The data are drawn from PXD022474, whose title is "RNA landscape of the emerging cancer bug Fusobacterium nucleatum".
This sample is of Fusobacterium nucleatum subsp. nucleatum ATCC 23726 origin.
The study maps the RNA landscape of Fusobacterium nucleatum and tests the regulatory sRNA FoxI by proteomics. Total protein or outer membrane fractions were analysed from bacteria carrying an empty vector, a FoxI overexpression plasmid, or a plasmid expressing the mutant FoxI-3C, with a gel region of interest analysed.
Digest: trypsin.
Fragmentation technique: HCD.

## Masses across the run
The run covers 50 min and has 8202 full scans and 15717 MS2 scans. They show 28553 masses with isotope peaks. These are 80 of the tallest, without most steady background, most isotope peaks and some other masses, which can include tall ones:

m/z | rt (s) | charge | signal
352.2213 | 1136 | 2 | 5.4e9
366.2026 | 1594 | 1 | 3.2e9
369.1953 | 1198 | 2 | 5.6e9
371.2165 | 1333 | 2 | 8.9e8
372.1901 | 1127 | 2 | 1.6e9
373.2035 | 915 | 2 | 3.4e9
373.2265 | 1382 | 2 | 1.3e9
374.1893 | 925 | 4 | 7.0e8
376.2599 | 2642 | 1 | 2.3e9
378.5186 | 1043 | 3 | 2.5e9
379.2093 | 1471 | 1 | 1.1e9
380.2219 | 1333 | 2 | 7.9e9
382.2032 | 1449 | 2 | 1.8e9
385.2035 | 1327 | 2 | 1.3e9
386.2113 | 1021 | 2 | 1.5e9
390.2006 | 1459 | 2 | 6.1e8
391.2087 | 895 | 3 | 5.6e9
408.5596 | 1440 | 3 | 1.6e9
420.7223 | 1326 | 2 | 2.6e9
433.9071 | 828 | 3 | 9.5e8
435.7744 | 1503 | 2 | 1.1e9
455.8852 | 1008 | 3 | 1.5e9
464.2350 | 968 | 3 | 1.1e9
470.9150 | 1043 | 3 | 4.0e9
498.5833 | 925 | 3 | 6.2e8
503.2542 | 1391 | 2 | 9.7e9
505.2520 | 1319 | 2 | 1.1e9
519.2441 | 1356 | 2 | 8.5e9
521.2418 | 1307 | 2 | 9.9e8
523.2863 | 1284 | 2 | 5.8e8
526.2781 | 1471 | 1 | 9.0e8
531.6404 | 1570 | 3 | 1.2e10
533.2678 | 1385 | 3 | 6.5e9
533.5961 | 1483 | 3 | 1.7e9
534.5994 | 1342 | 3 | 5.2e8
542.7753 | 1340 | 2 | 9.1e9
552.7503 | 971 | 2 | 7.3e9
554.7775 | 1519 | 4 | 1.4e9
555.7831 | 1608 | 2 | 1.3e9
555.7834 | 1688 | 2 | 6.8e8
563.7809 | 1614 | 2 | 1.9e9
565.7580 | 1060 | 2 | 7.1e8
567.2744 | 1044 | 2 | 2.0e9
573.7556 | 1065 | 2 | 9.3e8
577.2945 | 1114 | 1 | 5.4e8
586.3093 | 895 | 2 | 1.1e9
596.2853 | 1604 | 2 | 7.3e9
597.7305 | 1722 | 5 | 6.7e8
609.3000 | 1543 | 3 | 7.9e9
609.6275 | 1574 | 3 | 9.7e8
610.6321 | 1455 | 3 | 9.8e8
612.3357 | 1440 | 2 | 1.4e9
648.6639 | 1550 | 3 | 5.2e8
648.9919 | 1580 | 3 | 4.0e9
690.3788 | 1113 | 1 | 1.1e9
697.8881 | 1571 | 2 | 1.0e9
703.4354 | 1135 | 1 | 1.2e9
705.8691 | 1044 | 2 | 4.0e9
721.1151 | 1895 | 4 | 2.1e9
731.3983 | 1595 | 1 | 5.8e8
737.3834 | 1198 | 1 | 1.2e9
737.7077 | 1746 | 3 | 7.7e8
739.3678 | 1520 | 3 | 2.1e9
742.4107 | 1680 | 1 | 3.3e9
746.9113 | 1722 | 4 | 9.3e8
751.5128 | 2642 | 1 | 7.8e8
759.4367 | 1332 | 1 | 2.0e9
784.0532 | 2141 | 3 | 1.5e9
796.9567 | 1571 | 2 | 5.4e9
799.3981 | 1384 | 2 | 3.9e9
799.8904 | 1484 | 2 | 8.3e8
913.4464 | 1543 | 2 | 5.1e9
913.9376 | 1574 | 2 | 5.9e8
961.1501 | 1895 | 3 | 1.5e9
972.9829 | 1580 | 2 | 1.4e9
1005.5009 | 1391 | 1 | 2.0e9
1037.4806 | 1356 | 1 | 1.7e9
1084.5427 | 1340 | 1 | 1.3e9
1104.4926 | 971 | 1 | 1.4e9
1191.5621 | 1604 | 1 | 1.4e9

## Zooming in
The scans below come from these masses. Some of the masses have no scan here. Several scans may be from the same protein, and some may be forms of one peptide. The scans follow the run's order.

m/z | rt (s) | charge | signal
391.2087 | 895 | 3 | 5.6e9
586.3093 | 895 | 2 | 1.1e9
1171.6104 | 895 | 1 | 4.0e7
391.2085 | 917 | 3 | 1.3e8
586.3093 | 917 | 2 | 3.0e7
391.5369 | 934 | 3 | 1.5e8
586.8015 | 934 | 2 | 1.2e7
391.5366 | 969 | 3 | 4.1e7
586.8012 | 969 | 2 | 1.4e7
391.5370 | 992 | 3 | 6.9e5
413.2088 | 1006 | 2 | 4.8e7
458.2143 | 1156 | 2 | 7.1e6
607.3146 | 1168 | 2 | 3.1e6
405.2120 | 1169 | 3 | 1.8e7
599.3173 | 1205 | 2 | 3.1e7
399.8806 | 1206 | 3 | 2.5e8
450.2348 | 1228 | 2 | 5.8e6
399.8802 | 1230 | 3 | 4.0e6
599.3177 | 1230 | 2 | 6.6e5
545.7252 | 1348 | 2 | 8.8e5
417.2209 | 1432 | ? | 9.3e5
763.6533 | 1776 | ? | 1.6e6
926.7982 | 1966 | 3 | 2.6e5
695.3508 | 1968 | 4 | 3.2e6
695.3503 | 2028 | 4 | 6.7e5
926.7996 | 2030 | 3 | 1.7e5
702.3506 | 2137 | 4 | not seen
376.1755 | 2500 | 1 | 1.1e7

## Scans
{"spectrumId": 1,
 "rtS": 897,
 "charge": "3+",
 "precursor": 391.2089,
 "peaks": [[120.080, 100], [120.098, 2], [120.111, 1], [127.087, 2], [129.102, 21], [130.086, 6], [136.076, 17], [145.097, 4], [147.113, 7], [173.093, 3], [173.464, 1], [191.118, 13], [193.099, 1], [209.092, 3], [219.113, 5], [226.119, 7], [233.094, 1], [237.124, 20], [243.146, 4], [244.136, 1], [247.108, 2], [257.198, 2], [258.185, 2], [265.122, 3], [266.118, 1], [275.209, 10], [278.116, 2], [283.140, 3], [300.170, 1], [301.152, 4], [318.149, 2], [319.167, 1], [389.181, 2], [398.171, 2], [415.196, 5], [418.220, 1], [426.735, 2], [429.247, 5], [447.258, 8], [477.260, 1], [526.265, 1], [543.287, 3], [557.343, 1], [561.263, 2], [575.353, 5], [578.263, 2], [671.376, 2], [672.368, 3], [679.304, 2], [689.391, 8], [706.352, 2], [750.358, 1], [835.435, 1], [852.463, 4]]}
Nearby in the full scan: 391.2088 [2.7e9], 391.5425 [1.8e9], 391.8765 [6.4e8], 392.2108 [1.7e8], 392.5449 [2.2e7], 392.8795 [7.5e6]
Best match: FATYNKGDKK
Conf.: 99%
Annotation: 147.113 is y1, 275.209 is y2, 447.258 is y4, 575.353 is y5, 689.391 is y6, 852.463 is y7, 426.735 is y7++, 477.260 is y8++, 219.113 is b2, 129.102 is y1-H2O, 130.086 is y1-NH3, 257.198 is y2-H2O, 258.185 is y2-NH3, 429.247 is y4-H2O, 557.343 is y5-H2O, 672.368 is y6-NH3, 835.435 is y7-NH3, 418.220 is y7-NH3++, 191.118 is a2, 145.097 is internal AT-CO, 173.093 is internal AT, 243.146 is internal NK, 278.116 is internal YN, 300.170 is internal NKG, 301.152 is internal KGD, 415.196 is internal NKGD, 120.080 is imm(F), 136.076 is imm(Y)

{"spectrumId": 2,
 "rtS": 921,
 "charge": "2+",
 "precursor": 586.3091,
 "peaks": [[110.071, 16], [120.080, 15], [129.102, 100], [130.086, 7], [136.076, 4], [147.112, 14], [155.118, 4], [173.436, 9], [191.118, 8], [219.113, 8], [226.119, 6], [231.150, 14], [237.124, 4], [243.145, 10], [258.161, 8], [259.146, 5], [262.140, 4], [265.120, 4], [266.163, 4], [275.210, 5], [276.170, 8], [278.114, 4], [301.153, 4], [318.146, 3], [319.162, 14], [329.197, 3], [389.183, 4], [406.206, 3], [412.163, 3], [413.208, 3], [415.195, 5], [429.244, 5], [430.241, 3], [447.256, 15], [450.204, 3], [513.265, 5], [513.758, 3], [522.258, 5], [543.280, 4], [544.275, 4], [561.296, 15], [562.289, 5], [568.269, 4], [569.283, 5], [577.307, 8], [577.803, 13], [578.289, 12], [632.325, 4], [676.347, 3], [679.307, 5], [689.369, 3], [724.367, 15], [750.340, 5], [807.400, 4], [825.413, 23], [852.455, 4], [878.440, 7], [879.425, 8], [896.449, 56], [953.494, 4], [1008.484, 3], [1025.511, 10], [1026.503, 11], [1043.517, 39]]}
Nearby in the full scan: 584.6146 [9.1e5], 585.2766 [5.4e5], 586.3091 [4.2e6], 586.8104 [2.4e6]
Best match: KFATYNKGDK
Conf.: 99%
Annotation: 147.112 is y1, 262.140 is y2, 319.162 is y3, 447.256 is y4, 561.296 is y5, 724.367 is y6, 825.413 is y7, 413.208 is y7++, 896.449 is y8, 1043.517 is y9, 522.258 is y9++, 276.170 is b2, 1025.511 is b9, 513.265 is b9++, 129.102 is y1-H2O, 130.086 is y1-NH3, 301.153 is y3-H2O, 429.244 is y4-H2O, 543.280 is y5-H2O, 544.275 is y5-NH3, 807.400 is y7-H2O, 878.440 is y8-H2O, 879.425 is y8-NH3, 1026.503 is y9-NH3, 513.758 is y9-NH3++, 258.161 is b2-H2O, 259.146 is b2-NH3, 329.197 is b3-H2O, 430.241 is b4-H2O, 1008.484 is b9-NH3, 577.307 is p-H2O++, 577.803 is p-NH3++, 191.118 is internal FA-CO, 219.113 is internal FA, 237.124 is internal TY-CO, 243.145 is internal NK, 265.120 is internal TY, 278.114 is internal YN, 406.206 is internal YNK, 415.195 is internal NKGD, 120.080 is imm(F), 136.076 is imm(Y)

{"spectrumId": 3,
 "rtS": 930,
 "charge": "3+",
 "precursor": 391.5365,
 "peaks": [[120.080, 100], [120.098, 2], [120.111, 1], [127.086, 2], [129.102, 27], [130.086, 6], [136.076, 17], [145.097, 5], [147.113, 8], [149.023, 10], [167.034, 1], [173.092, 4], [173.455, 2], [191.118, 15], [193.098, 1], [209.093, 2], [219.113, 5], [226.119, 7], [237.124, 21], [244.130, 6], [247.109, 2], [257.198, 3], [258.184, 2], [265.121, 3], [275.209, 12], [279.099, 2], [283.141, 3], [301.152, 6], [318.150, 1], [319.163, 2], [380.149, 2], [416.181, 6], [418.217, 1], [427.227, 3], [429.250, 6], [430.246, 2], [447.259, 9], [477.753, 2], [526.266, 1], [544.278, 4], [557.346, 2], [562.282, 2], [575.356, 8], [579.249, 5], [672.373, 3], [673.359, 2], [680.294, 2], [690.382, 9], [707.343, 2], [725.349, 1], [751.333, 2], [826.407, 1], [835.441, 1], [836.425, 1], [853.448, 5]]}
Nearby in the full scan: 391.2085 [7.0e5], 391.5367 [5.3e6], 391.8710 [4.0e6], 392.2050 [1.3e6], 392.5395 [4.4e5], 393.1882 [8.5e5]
Against scan 1, the neutral mass is about 0.98 Da heavier. Shared peaks include scan 1's b2, y1, y2, y4 and y5. Shifted by that mass, divided by the ion's charge: scan 1's y6 to 690.382, y7 to 853.448, y7++ to 427.227, y8++ to 477.753.
Best match: FATYN[Deamidated]KGDKK
Conf.: 99%
Annotation: 147.113 is y1, 275.209 is y2, 447.259 is y4, 575.356 is y5, 690.382 is y6, 853.448 is y7, 427.227 is y7++, 477.753 is y8++, 219.113 is b2, 129.102 is y1-H2O, 130.086 is y1-NH3, 257.198 is y2-H2O, 258.184 is y2-NH3, 429.250 is y4-H2O, 557.346 is y5-H2O, 672.373 is y6-H2O, 673.359 is y6-NH3, 835.441 is y7-H2O, 836.425 is y7-NH3, 191.118 is a2, 145.097 is internal AT-CO, 173.092 is internal AT, 237.124 is internal TY-CO, 244.130 is internal N[Deamidated]K, 247.109 is internal TY-H2O, 265.121 is internal TY, 279.099 is internal YN[Deamidated], 301.152 is internal N[Deamidated]KG, 380.149 is internal TYN[Deamidated], 416.181 is internal N[Deamidated]KGD, 120.080 is imm(F), 136.076 is imm(Y)

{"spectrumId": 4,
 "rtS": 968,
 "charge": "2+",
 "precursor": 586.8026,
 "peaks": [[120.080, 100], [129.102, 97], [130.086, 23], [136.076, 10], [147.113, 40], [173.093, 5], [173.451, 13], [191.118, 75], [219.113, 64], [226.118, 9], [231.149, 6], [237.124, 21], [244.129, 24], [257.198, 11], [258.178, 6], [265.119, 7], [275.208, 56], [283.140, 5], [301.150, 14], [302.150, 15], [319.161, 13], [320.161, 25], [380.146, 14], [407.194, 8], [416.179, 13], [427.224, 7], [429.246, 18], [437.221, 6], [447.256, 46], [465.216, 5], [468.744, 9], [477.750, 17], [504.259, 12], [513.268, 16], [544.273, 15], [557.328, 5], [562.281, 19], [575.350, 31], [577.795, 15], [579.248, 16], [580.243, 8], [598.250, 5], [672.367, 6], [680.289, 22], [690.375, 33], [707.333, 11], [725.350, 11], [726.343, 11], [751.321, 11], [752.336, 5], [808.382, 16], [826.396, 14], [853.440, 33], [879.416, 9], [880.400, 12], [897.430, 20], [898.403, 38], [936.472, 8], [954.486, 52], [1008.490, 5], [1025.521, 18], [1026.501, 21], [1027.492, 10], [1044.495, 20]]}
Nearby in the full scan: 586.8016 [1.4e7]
The same neutral mass as scan 3, in a different charge state. Shared peaks include that scan's y1, y2, y4, y5, y6, y7, y7++ and y8++.
Best match: FATYN[Deamidated]KGDKK
Conf.: 99%
Annotation: 147.113 is y1, 275.208 is y2, 447.256 is y4, 575.350 is y5, 690.375 is y6, 853.440 is y7, 427.224 is y7++, 954.486 is y8, 477.750 is y8++, 1025.521 is y9, 513.268 is y9++, 219.113 is b2, 320.161 is b3, 598.250 is b5, 726.343 is b6, 898.403 is b8, 1026.501 is b9, 129.102 is y1-H2O, 130.086 is y1-NH3, 257.198 is y2-H2O, 258.178 is y2-NH3, 429.246 is y4-H2O, 672.367 is y6-H2O, 936.472 is y8-H2O, 468.744 is y8-H2O++, 504.259 is y9-H2O++, 302.150 is b3-H2O, 465.216 is b4-H2O, 580.243 is b5-H2O, 1008.490 is b9-H2O, 191.118 is a2, 577.795 is p-H2O++, 173.093 is internal AT, 237.124 is internal TY-CO, 244.129 is internal N[Deamidated]K, 265.119 is internal TY, 301.150 is internal N[Deamidated]KG, 380.146 is internal TYN[Deamidated], 407.194 is internal YN[Deamidated]K, 416.179 is internal N[Deamidated]KGD, 120.080 is imm(F), 136.076 is imm(Y)

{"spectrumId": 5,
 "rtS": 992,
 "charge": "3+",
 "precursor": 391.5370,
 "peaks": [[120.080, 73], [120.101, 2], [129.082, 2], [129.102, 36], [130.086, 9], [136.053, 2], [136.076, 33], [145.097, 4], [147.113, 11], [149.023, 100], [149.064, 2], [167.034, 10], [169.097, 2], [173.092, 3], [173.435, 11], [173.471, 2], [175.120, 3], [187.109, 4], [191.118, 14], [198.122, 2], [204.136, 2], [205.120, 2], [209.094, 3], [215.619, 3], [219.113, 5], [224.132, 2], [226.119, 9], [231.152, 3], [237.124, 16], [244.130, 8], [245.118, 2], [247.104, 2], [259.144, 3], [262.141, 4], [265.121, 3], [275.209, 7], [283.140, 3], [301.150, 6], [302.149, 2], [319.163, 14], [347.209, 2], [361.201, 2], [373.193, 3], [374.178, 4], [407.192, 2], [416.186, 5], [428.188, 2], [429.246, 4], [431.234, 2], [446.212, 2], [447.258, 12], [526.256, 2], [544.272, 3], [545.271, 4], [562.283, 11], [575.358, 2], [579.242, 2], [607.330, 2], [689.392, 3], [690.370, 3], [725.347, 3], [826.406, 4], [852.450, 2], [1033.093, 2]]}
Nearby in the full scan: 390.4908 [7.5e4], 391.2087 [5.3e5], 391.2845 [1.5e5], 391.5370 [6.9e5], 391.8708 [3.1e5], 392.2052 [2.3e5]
Against scan 2, the neutral mass is about 0.99 Da heavier. Shared peaks include scan 2's y1, y2, y3 and y4. Shifted by that mass: that scan's y5 to 562.283, y6 to 725.347, y7 to 826.406.
Best match: KFATYN[Deamidated]KGDK
Conf.: 99%
Annotation: 147.113 is y1, 262.141 is y2, 319.163 is y3, 447.258 is y4, 224.132 is y4++, 562.283 is y5, 725.347 is y6, 826.406 is y7, 347.209 is b3, 129.102 is y1-H2O, 130.086 is y1-NH3, 244.130 is y2-H2O, 245.118 is y2-NH3, 301.150 is y3-H2O, 429.246 is y4-H2O, 215.619 is y4-NH3++, 544.272 is y5-H2O, 259.144 is b2-NH3, 431.234 is b4-NH3, 145.097 is internal AT-CO, 173.092 is internal AT, 191.118 is internal FA-CO, 219.113 is internal FA, 237.124 is internal TY-CO, 265.121 is internal TY, 407.192 is internal YN[Deamidated]K, 120.080 is imm(F), 136.076 is imm(Y)

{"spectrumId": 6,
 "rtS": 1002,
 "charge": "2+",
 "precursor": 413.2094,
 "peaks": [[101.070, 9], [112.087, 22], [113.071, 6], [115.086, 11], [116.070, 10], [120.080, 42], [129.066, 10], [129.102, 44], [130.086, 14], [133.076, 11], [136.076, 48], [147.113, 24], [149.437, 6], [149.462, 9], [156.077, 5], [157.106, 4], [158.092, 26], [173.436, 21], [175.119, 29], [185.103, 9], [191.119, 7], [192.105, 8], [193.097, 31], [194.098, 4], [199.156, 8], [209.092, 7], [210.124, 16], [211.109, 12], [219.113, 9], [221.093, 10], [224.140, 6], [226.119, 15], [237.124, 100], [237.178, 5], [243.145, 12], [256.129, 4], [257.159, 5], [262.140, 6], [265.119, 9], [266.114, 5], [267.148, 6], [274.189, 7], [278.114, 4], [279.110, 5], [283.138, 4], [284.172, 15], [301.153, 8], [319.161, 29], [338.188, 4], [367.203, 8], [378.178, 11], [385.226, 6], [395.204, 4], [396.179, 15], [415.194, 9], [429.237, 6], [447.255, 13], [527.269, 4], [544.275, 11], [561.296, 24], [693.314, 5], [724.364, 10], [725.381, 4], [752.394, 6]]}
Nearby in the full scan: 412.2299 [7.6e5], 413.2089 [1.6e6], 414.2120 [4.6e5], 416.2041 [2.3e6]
Relative to scan 2, this peptide measures about 346.20 Da lighter. The peaks in common include scan 2's y1, y2, y3, y4, y5 and y6.
Best match: TYNKGDK
Conf.: 99%
Annotation: 147.113 is y1, 262.140 is y2, 319.161 is y3, 447.255 is y4, 561.296 is y5, 724.364 is y6, 265.119 is b2, 129.102 is y1-H2O, 130.086 is y1-NH3, 301.153 is y3-H2O, 429.237 is y4-H2O, 544.275 is y5-NH3, 237.124 is a2, 415.194 is internal NKGD, 136.076 is imm(Y)

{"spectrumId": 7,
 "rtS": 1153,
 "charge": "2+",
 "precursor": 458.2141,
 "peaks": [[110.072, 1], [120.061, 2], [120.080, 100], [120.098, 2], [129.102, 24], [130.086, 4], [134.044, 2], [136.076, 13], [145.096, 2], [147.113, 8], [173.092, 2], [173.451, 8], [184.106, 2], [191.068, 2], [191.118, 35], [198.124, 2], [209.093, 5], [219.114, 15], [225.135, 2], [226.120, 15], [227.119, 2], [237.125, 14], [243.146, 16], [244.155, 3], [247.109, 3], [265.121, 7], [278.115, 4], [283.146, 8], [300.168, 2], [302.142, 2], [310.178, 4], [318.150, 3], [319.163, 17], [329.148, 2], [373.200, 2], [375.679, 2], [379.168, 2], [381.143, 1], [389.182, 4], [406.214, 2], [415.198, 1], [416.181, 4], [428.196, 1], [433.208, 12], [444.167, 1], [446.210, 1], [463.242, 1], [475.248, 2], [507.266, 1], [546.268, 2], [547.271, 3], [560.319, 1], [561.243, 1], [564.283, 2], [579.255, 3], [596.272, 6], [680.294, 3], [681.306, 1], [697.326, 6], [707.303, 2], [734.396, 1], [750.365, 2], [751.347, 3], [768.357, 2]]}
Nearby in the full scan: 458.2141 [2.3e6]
Against scan 1, this peptide measures about 256.19 Da lighter. Shared peaks include that scan's b2. Shifted by that mass: scan 1's y4 to 191.068 (y2 here), y5 to 319.163 (y3 here), y6 to 433.208 (y4 here), y7 to 596.272 (y5 here).
Best match: FATYNKGD
Conf.: 99%
Annotation: 134.044 is y1, 191.068 is y2, 319.163 is y3, 433.208 is y4, 596.272 is y5, 697.326 is y6, 768.357 is y7, 219.114 is b2, 302.142 is y3-NH3, 415.198 is y4-H2O, 416.181 is y4-NH3, 680.294 is y6-NH3, 375.679 is y7-H2O++, 579.255 is b5-H2O, 191.118 is a2, 173.092 is internal AT, 237.125 is internal TY-CO, 243.146 is internal NK, 247.109 is internal TY-H2O, 265.121 is internal TY, 278.115 is internal YN, 300.168 is internal NKG, 406.214 is internal YNK, 120.080 is imm(F), 136.076 is imm(Y)

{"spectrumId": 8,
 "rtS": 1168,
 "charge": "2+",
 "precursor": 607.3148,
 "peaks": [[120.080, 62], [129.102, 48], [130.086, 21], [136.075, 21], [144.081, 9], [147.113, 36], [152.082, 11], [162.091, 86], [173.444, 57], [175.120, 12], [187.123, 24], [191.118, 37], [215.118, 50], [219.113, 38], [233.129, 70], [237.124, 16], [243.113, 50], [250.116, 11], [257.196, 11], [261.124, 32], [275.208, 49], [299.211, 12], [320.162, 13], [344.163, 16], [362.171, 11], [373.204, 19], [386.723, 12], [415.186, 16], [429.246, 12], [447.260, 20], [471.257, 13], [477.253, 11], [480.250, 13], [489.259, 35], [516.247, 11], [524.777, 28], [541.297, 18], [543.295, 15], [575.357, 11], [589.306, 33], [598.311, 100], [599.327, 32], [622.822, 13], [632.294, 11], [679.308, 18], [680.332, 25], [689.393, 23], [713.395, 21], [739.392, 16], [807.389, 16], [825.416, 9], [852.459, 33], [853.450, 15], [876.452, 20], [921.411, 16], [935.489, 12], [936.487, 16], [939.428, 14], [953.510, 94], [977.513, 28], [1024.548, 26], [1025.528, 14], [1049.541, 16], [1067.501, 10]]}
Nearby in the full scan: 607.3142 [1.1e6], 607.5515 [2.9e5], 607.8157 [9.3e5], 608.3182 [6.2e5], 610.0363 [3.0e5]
Relative to scan 1, this peptide measures about 42.01 Da heavier. The peaks in common include that scan's y1, y2, y4, y5, y6, y7 and y8++. Moved by the same mass: that scan's b2 to 261.124.
Best match: [Acetyl]-FATYNKGDKK
Conf.: 85%
Not ruled out: other - 15%
Annotation: 147.113 is y1, 275.208 is y2, 447.260 is y4, 575.357 is y5, 689.393 is y6, 852.459 is y7, 953.510 is y8, 477.253 is y8++, 1024.548 is y9, 261.124 is b2, 362.171 is b3, 939.428 is b8, 1067.501 is b9, 129.102 is y1-H2O, 130.086 is y1-NH3, 257.196 is y2-H2O, 373.204 is y3-NH3, 429.246 is y4-H2O, 935.489 is y8-H2O, 936.487 is y8-NH3, 243.113 is b2-H2O, 344.163 is b3-H2O, 921.411 is b8-H2O, 162.091 is a1, 233.129 is a2, 598.311 is p-H2O++, 120.080 is imm(F), 136.075 is imm(Y)

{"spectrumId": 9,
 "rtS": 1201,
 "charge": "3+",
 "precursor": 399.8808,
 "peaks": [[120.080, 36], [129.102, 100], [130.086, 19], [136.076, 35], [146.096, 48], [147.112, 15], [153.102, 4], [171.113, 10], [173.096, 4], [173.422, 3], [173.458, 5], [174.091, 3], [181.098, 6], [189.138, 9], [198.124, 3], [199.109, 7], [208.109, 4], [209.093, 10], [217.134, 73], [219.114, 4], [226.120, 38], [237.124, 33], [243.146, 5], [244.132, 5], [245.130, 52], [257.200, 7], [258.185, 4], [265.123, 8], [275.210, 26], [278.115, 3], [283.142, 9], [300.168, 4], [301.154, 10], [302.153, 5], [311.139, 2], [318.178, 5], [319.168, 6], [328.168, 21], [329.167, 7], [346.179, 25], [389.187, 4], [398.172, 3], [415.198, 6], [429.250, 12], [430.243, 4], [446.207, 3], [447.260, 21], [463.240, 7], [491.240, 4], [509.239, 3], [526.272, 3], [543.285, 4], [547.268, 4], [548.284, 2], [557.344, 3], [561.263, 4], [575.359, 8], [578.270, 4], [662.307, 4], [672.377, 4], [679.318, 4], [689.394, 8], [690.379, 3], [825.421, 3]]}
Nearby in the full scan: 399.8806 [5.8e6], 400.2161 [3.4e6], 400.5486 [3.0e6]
Relative to scan 1, this peptide measures about 26.02 Da heavier. Recurring here: that scan's y1, y2, y4, y5 and y6. Moved by the same mass: that scan's b2 to 245.130.
Best match: [Delta:H(2)C(2)]-FATYNKGDKK
Conf.: 85%
Not ruled out: other - 15%
Annotation: 147.112 is y1, 275.210 is y2, 447.260 is y4, 575.359 is y5, 689.394 is y6, 174.091 is b1, 245.130 is b2, 346.179 is b3, 509.239 is b4, 526.272 is b9++, 129.102 is y1-H2O, 130.086 is y1-NH3, 257.200 is y2-H2O, 258.185 is y2-NH3, 429.250 is y4-H2O, 557.344 is y5-H2O, 672.377 is y6-NH3, 328.168 is b3-H2O, 491.240 is b4-H2O, 146.096 is a1, 217.134 is a2, 318.178 is a3, 243.146 is internal NK, 244.132 is internal DK, 278.115 is internal YN, 300.168 is internal NKG, 301.154 is internal KGD, 415.198 is internal NKGD, 120.080 is imm(F), 136.076 is imm(Y)

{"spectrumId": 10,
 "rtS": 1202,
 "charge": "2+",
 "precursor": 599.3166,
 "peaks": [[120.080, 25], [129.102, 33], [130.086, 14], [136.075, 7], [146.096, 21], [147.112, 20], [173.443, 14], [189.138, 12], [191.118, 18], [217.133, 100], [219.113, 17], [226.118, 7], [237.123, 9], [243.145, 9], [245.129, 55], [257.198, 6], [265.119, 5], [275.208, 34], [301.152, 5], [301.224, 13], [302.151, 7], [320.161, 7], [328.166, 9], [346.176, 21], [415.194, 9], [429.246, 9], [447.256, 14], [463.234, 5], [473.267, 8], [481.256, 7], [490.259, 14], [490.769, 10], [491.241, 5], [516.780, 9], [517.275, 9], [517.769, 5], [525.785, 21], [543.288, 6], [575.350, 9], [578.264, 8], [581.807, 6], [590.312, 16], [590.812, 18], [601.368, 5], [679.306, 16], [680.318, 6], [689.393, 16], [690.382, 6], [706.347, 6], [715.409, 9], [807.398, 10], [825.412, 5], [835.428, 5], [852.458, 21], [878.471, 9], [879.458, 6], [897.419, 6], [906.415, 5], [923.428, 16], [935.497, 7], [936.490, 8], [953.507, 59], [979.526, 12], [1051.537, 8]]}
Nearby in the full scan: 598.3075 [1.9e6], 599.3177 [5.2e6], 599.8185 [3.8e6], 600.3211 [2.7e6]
Same neutral mass and time as scan 9, whose b2, b3, y2, y4, y5 and y6 are here too. So it is probably the same peptide, although on its own this scan gives no match.
Best match: none found

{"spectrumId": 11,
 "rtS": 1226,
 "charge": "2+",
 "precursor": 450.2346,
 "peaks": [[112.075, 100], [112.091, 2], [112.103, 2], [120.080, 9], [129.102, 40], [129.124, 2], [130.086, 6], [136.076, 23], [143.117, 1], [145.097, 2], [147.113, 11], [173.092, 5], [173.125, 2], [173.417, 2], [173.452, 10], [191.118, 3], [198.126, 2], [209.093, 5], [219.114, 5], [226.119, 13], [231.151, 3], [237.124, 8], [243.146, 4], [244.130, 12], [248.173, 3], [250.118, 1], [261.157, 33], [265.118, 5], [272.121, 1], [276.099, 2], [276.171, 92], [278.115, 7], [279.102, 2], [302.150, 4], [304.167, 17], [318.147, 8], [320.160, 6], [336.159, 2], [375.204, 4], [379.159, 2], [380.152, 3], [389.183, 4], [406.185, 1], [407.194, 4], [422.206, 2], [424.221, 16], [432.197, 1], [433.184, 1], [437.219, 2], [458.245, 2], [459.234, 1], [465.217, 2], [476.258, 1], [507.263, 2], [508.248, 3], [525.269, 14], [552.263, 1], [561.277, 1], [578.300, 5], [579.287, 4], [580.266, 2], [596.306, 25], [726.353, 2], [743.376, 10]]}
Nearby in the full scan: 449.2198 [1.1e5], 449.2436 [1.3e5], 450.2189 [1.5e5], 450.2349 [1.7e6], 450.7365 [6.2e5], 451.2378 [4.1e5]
Best match: K[Formyl]FATYNK
Conf.: 85%
Not ruled out: other - 15%
Annotation: 147.113 is y1, 261.157 is y2, 424.221 is y3, 525.269 is y4, 596.306 is y5, 743.376 is y6, 304.167 is b2, 375.204 is b3, 320.160 is b5++, 130.086 is y1-NH3, 243.146 is y2-H2O, 244.130 is y2-NH3, 407.194 is y3-NH3, 507.263 is y4-H2O, 578.300 is y5-H2O, 726.353 is y6-NH3, 458.245 is b4-H2O, 129.102 is a1, 276.171 is a2, 145.097 is internal AT-CO, 173.092 is internal AT, 191.118 is internal FA-CO, 219.114 is internal FA, 237.124 is internal TY-CO, 250.118 is internal YN-CO, 265.118 is internal TY, 278.115 is internal YN, 318.147 is internal ATY-H2O, 336.159 is internal ATY, 379.159 is internal TYN, 120.080 is imm(F), 136.076 is imm(Y)

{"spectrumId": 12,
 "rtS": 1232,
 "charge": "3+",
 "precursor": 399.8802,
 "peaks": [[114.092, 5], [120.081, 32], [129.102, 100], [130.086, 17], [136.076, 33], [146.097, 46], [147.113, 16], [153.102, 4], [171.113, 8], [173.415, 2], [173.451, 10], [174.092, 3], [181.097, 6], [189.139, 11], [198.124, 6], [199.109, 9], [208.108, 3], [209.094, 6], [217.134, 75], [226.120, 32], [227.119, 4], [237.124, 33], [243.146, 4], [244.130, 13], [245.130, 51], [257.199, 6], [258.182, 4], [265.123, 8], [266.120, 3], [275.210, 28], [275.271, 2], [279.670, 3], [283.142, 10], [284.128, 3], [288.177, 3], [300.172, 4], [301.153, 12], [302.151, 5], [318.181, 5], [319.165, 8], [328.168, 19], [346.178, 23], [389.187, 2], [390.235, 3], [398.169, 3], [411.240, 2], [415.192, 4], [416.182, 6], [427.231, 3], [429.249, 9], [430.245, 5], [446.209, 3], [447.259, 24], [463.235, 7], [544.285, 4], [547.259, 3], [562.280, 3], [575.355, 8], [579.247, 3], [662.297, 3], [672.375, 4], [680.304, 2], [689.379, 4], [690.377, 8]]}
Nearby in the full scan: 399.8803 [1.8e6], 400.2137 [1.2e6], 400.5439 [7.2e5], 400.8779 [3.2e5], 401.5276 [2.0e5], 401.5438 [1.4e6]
The same precursor as scan 9. The peaks in common include that scan's b1, b2, b3, y1, y2, y4 and y5.
Best match: [Delta:H(2)C(2)]-FATYNKGDKK
Conf.: 85%
Not ruled out: other - 15%
Annotation: 147.113 is y1, 275.210 is y2, 390.235 is y3, 447.259 is y4, 575.355 is y5, 288.177 is y5++, 174.092 is b1, 245.130 is b2, 346.178 is b3, 129.102 is y1-H2O, 130.086 is y1-NH3, 257.199 is y2-H2O, 258.182 is y2-NH3, 429.249 is y4-H2O, 279.670 is y5-NH3++, 672.375 is y6-NH3, 227.119 is b2-H2O, 328.168 is b3-H2O, 146.097 is a1, 217.134 is a2, 318.181 is a3, 243.146 is internal NK, 244.130 is internal DK, 301.153 is internal KGD, 463.235 is internal YNKG, 120.081 is imm(F), 136.076 is imm(Y)

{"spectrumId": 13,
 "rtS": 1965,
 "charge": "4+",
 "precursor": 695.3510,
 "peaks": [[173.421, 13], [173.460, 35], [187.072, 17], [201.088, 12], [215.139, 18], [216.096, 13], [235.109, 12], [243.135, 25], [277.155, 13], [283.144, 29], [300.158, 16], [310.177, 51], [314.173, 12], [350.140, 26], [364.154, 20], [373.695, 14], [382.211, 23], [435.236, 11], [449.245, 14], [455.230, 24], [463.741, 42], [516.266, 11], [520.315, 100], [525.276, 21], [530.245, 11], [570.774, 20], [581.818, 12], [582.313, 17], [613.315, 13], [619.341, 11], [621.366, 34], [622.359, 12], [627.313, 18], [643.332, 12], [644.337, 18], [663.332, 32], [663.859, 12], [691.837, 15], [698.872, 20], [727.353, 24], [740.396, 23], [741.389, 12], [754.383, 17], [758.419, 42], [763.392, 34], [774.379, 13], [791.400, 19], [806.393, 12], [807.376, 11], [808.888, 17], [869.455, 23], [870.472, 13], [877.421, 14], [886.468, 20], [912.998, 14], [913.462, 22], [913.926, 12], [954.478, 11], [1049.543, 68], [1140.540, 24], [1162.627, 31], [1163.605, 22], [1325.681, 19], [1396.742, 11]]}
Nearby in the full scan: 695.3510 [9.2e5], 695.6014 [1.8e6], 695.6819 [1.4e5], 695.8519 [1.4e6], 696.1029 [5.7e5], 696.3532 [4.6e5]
Best match: GDKKSQFYGEIEAYLYQHTPLYK
Conf.: 99%
Annotation: 310.177 is y2, 520.315 is y4, 621.366 is y5, 758.419 is y6, 886.468 is y7, 1049.543 is y8, 525.276 is y8++, 1162.627 is y9, 581.818 is y9++, 1325.681 is y10, 1396.742 is y11, 698.872 is y11++, 763.392 is y12++, 663.332 is y16+++, 869.455 is y21+++, 644.337 is b6, 791.400 is b7, 954.478 is b8, 1140.540 is b10, 570.774 is b10++, 627.313 is b11++, 691.837 is b12++, 727.353 is b13++, 808.888 is b14++, 740.396 is y6-H2O, 741.389 is y6-NH3, 435.236 is y7-NH3++, 516.266 is y8-H2O++, 754.383 is y12-H2O++, 283.144 is b3-H2O, 774.379 is b7-NH3, 187.072 is internal GE, 201.088 is internal EA, 215.139 is internal EI-CO, 216.096 is internal SQ, 235.109 is internal AY, 243.135 is internal EI, 277.155 is internal YL, 300.158 is internal GEI, 314.173 is internal IEA, 364.154 is internal EAY

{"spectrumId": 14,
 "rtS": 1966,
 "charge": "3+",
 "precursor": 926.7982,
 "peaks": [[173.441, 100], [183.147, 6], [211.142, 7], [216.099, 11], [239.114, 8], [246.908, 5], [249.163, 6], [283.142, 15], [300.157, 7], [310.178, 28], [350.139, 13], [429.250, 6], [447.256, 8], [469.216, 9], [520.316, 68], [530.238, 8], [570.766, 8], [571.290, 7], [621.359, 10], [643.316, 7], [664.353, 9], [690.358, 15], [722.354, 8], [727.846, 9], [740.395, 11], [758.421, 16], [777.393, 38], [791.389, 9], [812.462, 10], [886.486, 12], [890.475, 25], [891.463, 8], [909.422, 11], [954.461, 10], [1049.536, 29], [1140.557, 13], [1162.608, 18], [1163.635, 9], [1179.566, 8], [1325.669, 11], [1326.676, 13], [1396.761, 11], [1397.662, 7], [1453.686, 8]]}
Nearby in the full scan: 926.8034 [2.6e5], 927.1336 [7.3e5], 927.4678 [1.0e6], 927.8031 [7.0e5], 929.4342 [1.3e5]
The same neutral mass as scan 13, at another charge and at about the same time. Shared peaks include scan 13's y2, y4, y5, y6, y7, y8, y9 and y10.
Best match: GDKKSQFYGEIEAYLYQHTPLYK
Conf.: 99%
Annotation: 310.178 is y2, 520.316 is y4, 621.359 is y5, 758.421 is y6, 886.486 is y7, 1049.536 is y8, 1162.608 is y9, 1325.669 is y10, 429.250 is b4, 954.461 is b8, 570.766 is b10++, 1453.686 is b13, 740.395 is y6-H2O, 690.358 is y11-NH3++, 283.142 is b3-H2O, 469.216 is b8-NH3++, 183.147 is internal PL-CO, 211.142 is internal PL, 216.099 is internal SQ, 239.114 is internal HT, 530.238 is internal YQHT, 1326.676 is y10 isotope

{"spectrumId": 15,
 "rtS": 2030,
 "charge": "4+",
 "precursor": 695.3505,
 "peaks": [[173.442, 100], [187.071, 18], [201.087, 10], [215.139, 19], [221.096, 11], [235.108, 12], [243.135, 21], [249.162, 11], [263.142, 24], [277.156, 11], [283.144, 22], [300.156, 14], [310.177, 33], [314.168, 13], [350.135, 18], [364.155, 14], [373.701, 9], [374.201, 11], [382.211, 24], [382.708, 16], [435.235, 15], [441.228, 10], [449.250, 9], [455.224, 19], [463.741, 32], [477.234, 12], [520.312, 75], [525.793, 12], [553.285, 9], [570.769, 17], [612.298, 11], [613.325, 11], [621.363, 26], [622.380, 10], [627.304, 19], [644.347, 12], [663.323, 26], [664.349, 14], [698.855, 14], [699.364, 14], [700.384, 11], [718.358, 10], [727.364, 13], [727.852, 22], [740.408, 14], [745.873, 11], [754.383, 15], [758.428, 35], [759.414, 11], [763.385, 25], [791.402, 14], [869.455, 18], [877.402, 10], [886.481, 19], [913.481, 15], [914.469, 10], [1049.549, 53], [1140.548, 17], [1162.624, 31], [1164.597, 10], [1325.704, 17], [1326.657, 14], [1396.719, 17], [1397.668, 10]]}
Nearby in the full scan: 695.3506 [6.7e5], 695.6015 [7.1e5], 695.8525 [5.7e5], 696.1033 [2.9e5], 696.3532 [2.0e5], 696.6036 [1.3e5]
The same neutral mass as scan 14, in a different charge state. Recurring here: that scan's b10++, y2, y4, y5, y6, y7, y8 and y9.
Best match: GDKKSQFYGEIEAYLYQHTPLYK
Conf.: 99%
Annotation: 310.177 is y2, 520.312 is y4, 621.363 is y5, 758.428 is y6, 886.481 is y7, 1049.549 is y8, 1162.624 is y9, 1325.704 is y10, 1396.719 is y11, 698.855 is y11++, 763.385 is y12++, 663.323 is y16+++, 869.455 is y21+++, 644.347 is b6, 791.402 is b7, 1140.548 is b10, 570.769 is b10++, 627.304 is b11++, 727.364 is b13++, 740.408 is y6-H2O, 435.235 is y7-NH3++, 754.383 is y12-H2O++, 283.144 is b3-H2O, 718.358 is b13-H2O++, 187.071 is internal GE, 201.087 is internal EA, 215.139 is internal EI-CO, 235.108 is internal AY, 243.135 is internal EI, 249.162 is internal YL-CO, 277.156 is internal YL, 300.156 is internal GEI, 350.135 is internal YGE, 449.250 is internal HTPL, 477.234 is internal IEAY, 699.364 is y11++ isotope

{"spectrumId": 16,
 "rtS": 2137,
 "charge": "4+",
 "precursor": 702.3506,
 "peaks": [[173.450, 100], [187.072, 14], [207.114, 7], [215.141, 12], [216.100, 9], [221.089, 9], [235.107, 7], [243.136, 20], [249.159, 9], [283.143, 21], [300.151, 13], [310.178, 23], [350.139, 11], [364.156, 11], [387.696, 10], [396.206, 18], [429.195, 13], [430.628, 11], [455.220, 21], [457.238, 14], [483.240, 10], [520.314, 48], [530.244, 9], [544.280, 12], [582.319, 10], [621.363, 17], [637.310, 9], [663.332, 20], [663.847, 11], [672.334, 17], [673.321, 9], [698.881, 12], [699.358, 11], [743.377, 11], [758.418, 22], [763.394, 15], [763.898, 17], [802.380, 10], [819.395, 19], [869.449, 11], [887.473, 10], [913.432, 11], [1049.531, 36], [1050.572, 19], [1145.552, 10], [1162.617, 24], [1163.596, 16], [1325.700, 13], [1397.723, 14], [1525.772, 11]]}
Compared with scan 13, this peptide measures about 28.00 Da heavier. Shared peaks include scan 13's y4, y5, y6, y8, y9, y10, y12++ and y16+++. Shifted by that mass: scan 13's b6 to 672.334, b7 to 819.395.
Best match: GDKK[Formyl]SQFYGEIEAYLYQHTPLYK
Conf.: 60%
Not ruled out: GDK[Formyl]KSQFYGEIEAYLYQHTPLYK - 15%; [Formyl]-GDKKSQFYGEIEAYLYQHTPLYK - 10%
Localization is not certain.
Annotation for the first candidate: 310.178 is y2, 520.314 is y4, 621.363 is y5, 758.418 is y6, 1049.531 is y8, 1162.617 is y9, 1325.700 is y10, 1525.772 is y12, 763.394 is y12++, 663.332 is y16+++, 457.238 is b4, 544.280 is b5, 672.334 is b6, 819.395 is b7, 869.449 is y7-NH3, 283.143 is b3-H2O, 802.380 is b7-NH3, 187.072 is internal GE, 207.114 is internal AY-CO, 215.141 is internal EI-CO, 216.100 is internal SQ, 235.107 is internal AY, 243.136 is internal EI, 763.898 is y12++ isotope

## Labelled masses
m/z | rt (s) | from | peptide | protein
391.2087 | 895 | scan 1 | FATYNKGDKK | Major outer membrane protein (D5RCR8)
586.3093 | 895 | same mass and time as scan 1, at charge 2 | FATYNKGDKK | Major outer membrane protein (D5RCR8)
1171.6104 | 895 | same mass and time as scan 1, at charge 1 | FATYNKGDKK | Major outer membrane protein (D5RCR8)
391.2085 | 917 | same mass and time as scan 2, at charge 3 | KFATYNKGDK | Major outer membrane protein (D5RCR8)
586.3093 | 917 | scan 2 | KFATYNKGDK | Major outer membrane protein (D5RCR8)
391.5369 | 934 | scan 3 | FATYN[Deamidated]KGDKK | Major outer membrane protein (D5RCR8)
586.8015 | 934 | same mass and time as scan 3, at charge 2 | FATYN[Deamidated]KGDKK | Major outer membrane protein (D5RCR8)
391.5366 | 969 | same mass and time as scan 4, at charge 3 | FATYN[Deamidated]KGDKK | Major outer membrane protein (D5RCR8)
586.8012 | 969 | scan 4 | FATYN[Deamidated]KGDKK | Major outer membrane protein (D5RCR8)
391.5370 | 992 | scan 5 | KFATYN[Deamidated]KGDK | Major outer membrane protein (D5RCR8)
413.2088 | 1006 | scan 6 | TYNKGDK | Major outer membrane protein (D5RCR8)
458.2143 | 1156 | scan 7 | FATYNKGD | Major outer membrane protein (D5RCR8)
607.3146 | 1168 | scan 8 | [Acetyl]-FATYNKGDKK | Major outer membrane protein (D5RCR8)
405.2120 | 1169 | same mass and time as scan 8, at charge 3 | [Acetyl]-FATYNKGDKK | Major outer membrane protein (D5RCR8)
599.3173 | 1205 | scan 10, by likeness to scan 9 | [Delta:H(2)C(2)]-FATYNKGDKK | Major outer membrane protein (D5RCR8)
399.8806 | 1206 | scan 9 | [Delta:H(2)C(2)]-FATYNKGDKK | Major outer membrane protein (D5RCR8)
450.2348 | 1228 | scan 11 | K[Formyl]FATYNK | Major outer membrane protein (D5RCR8)
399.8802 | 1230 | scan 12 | [Delta:H(2)C(2)]-FATYNKGDKK | Major outer membrane protein (D5RCR8)
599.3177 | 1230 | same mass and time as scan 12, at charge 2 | [Delta:H(2)C(2)]-FATYNKGDKK | Major outer membrane protein (D5RCR8)
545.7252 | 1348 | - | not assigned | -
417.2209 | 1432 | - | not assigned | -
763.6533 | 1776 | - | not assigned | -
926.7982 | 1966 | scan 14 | GDKKSQFYGEIEAYLYQHTPLYK | Major outer membrane protein (D5RCR8)
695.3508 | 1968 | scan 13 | GDKKSQFYGEIEAYLYQHTPLYK | Major outer membrane protein (D5RCR8)
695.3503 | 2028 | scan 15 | GDKKSQFYGEIEAYLYQHTPLYK | Major outer membrane protein (D5RCR8)
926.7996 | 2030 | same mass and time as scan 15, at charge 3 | GDKKSQFYGEIEAYLYQHTPLYK | Major outer membrane protein (D5RCR8)
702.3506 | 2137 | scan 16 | GDKK[Formyl]SQFYGEIEAYLYQHTPLYK (site uncertain) | Major outer membrane protein (D5RCR8)
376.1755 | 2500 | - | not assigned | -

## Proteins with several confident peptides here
- Scans 1, 2, 3, 4, 5, 6, 7, 8, 9, 11, 12, 13, 14, 15 and 16: 6 peptides of Major outer membrane protein (HMPREF0397_1003, D5RCR8). These scans cover residues 250-279 of its 368 residues.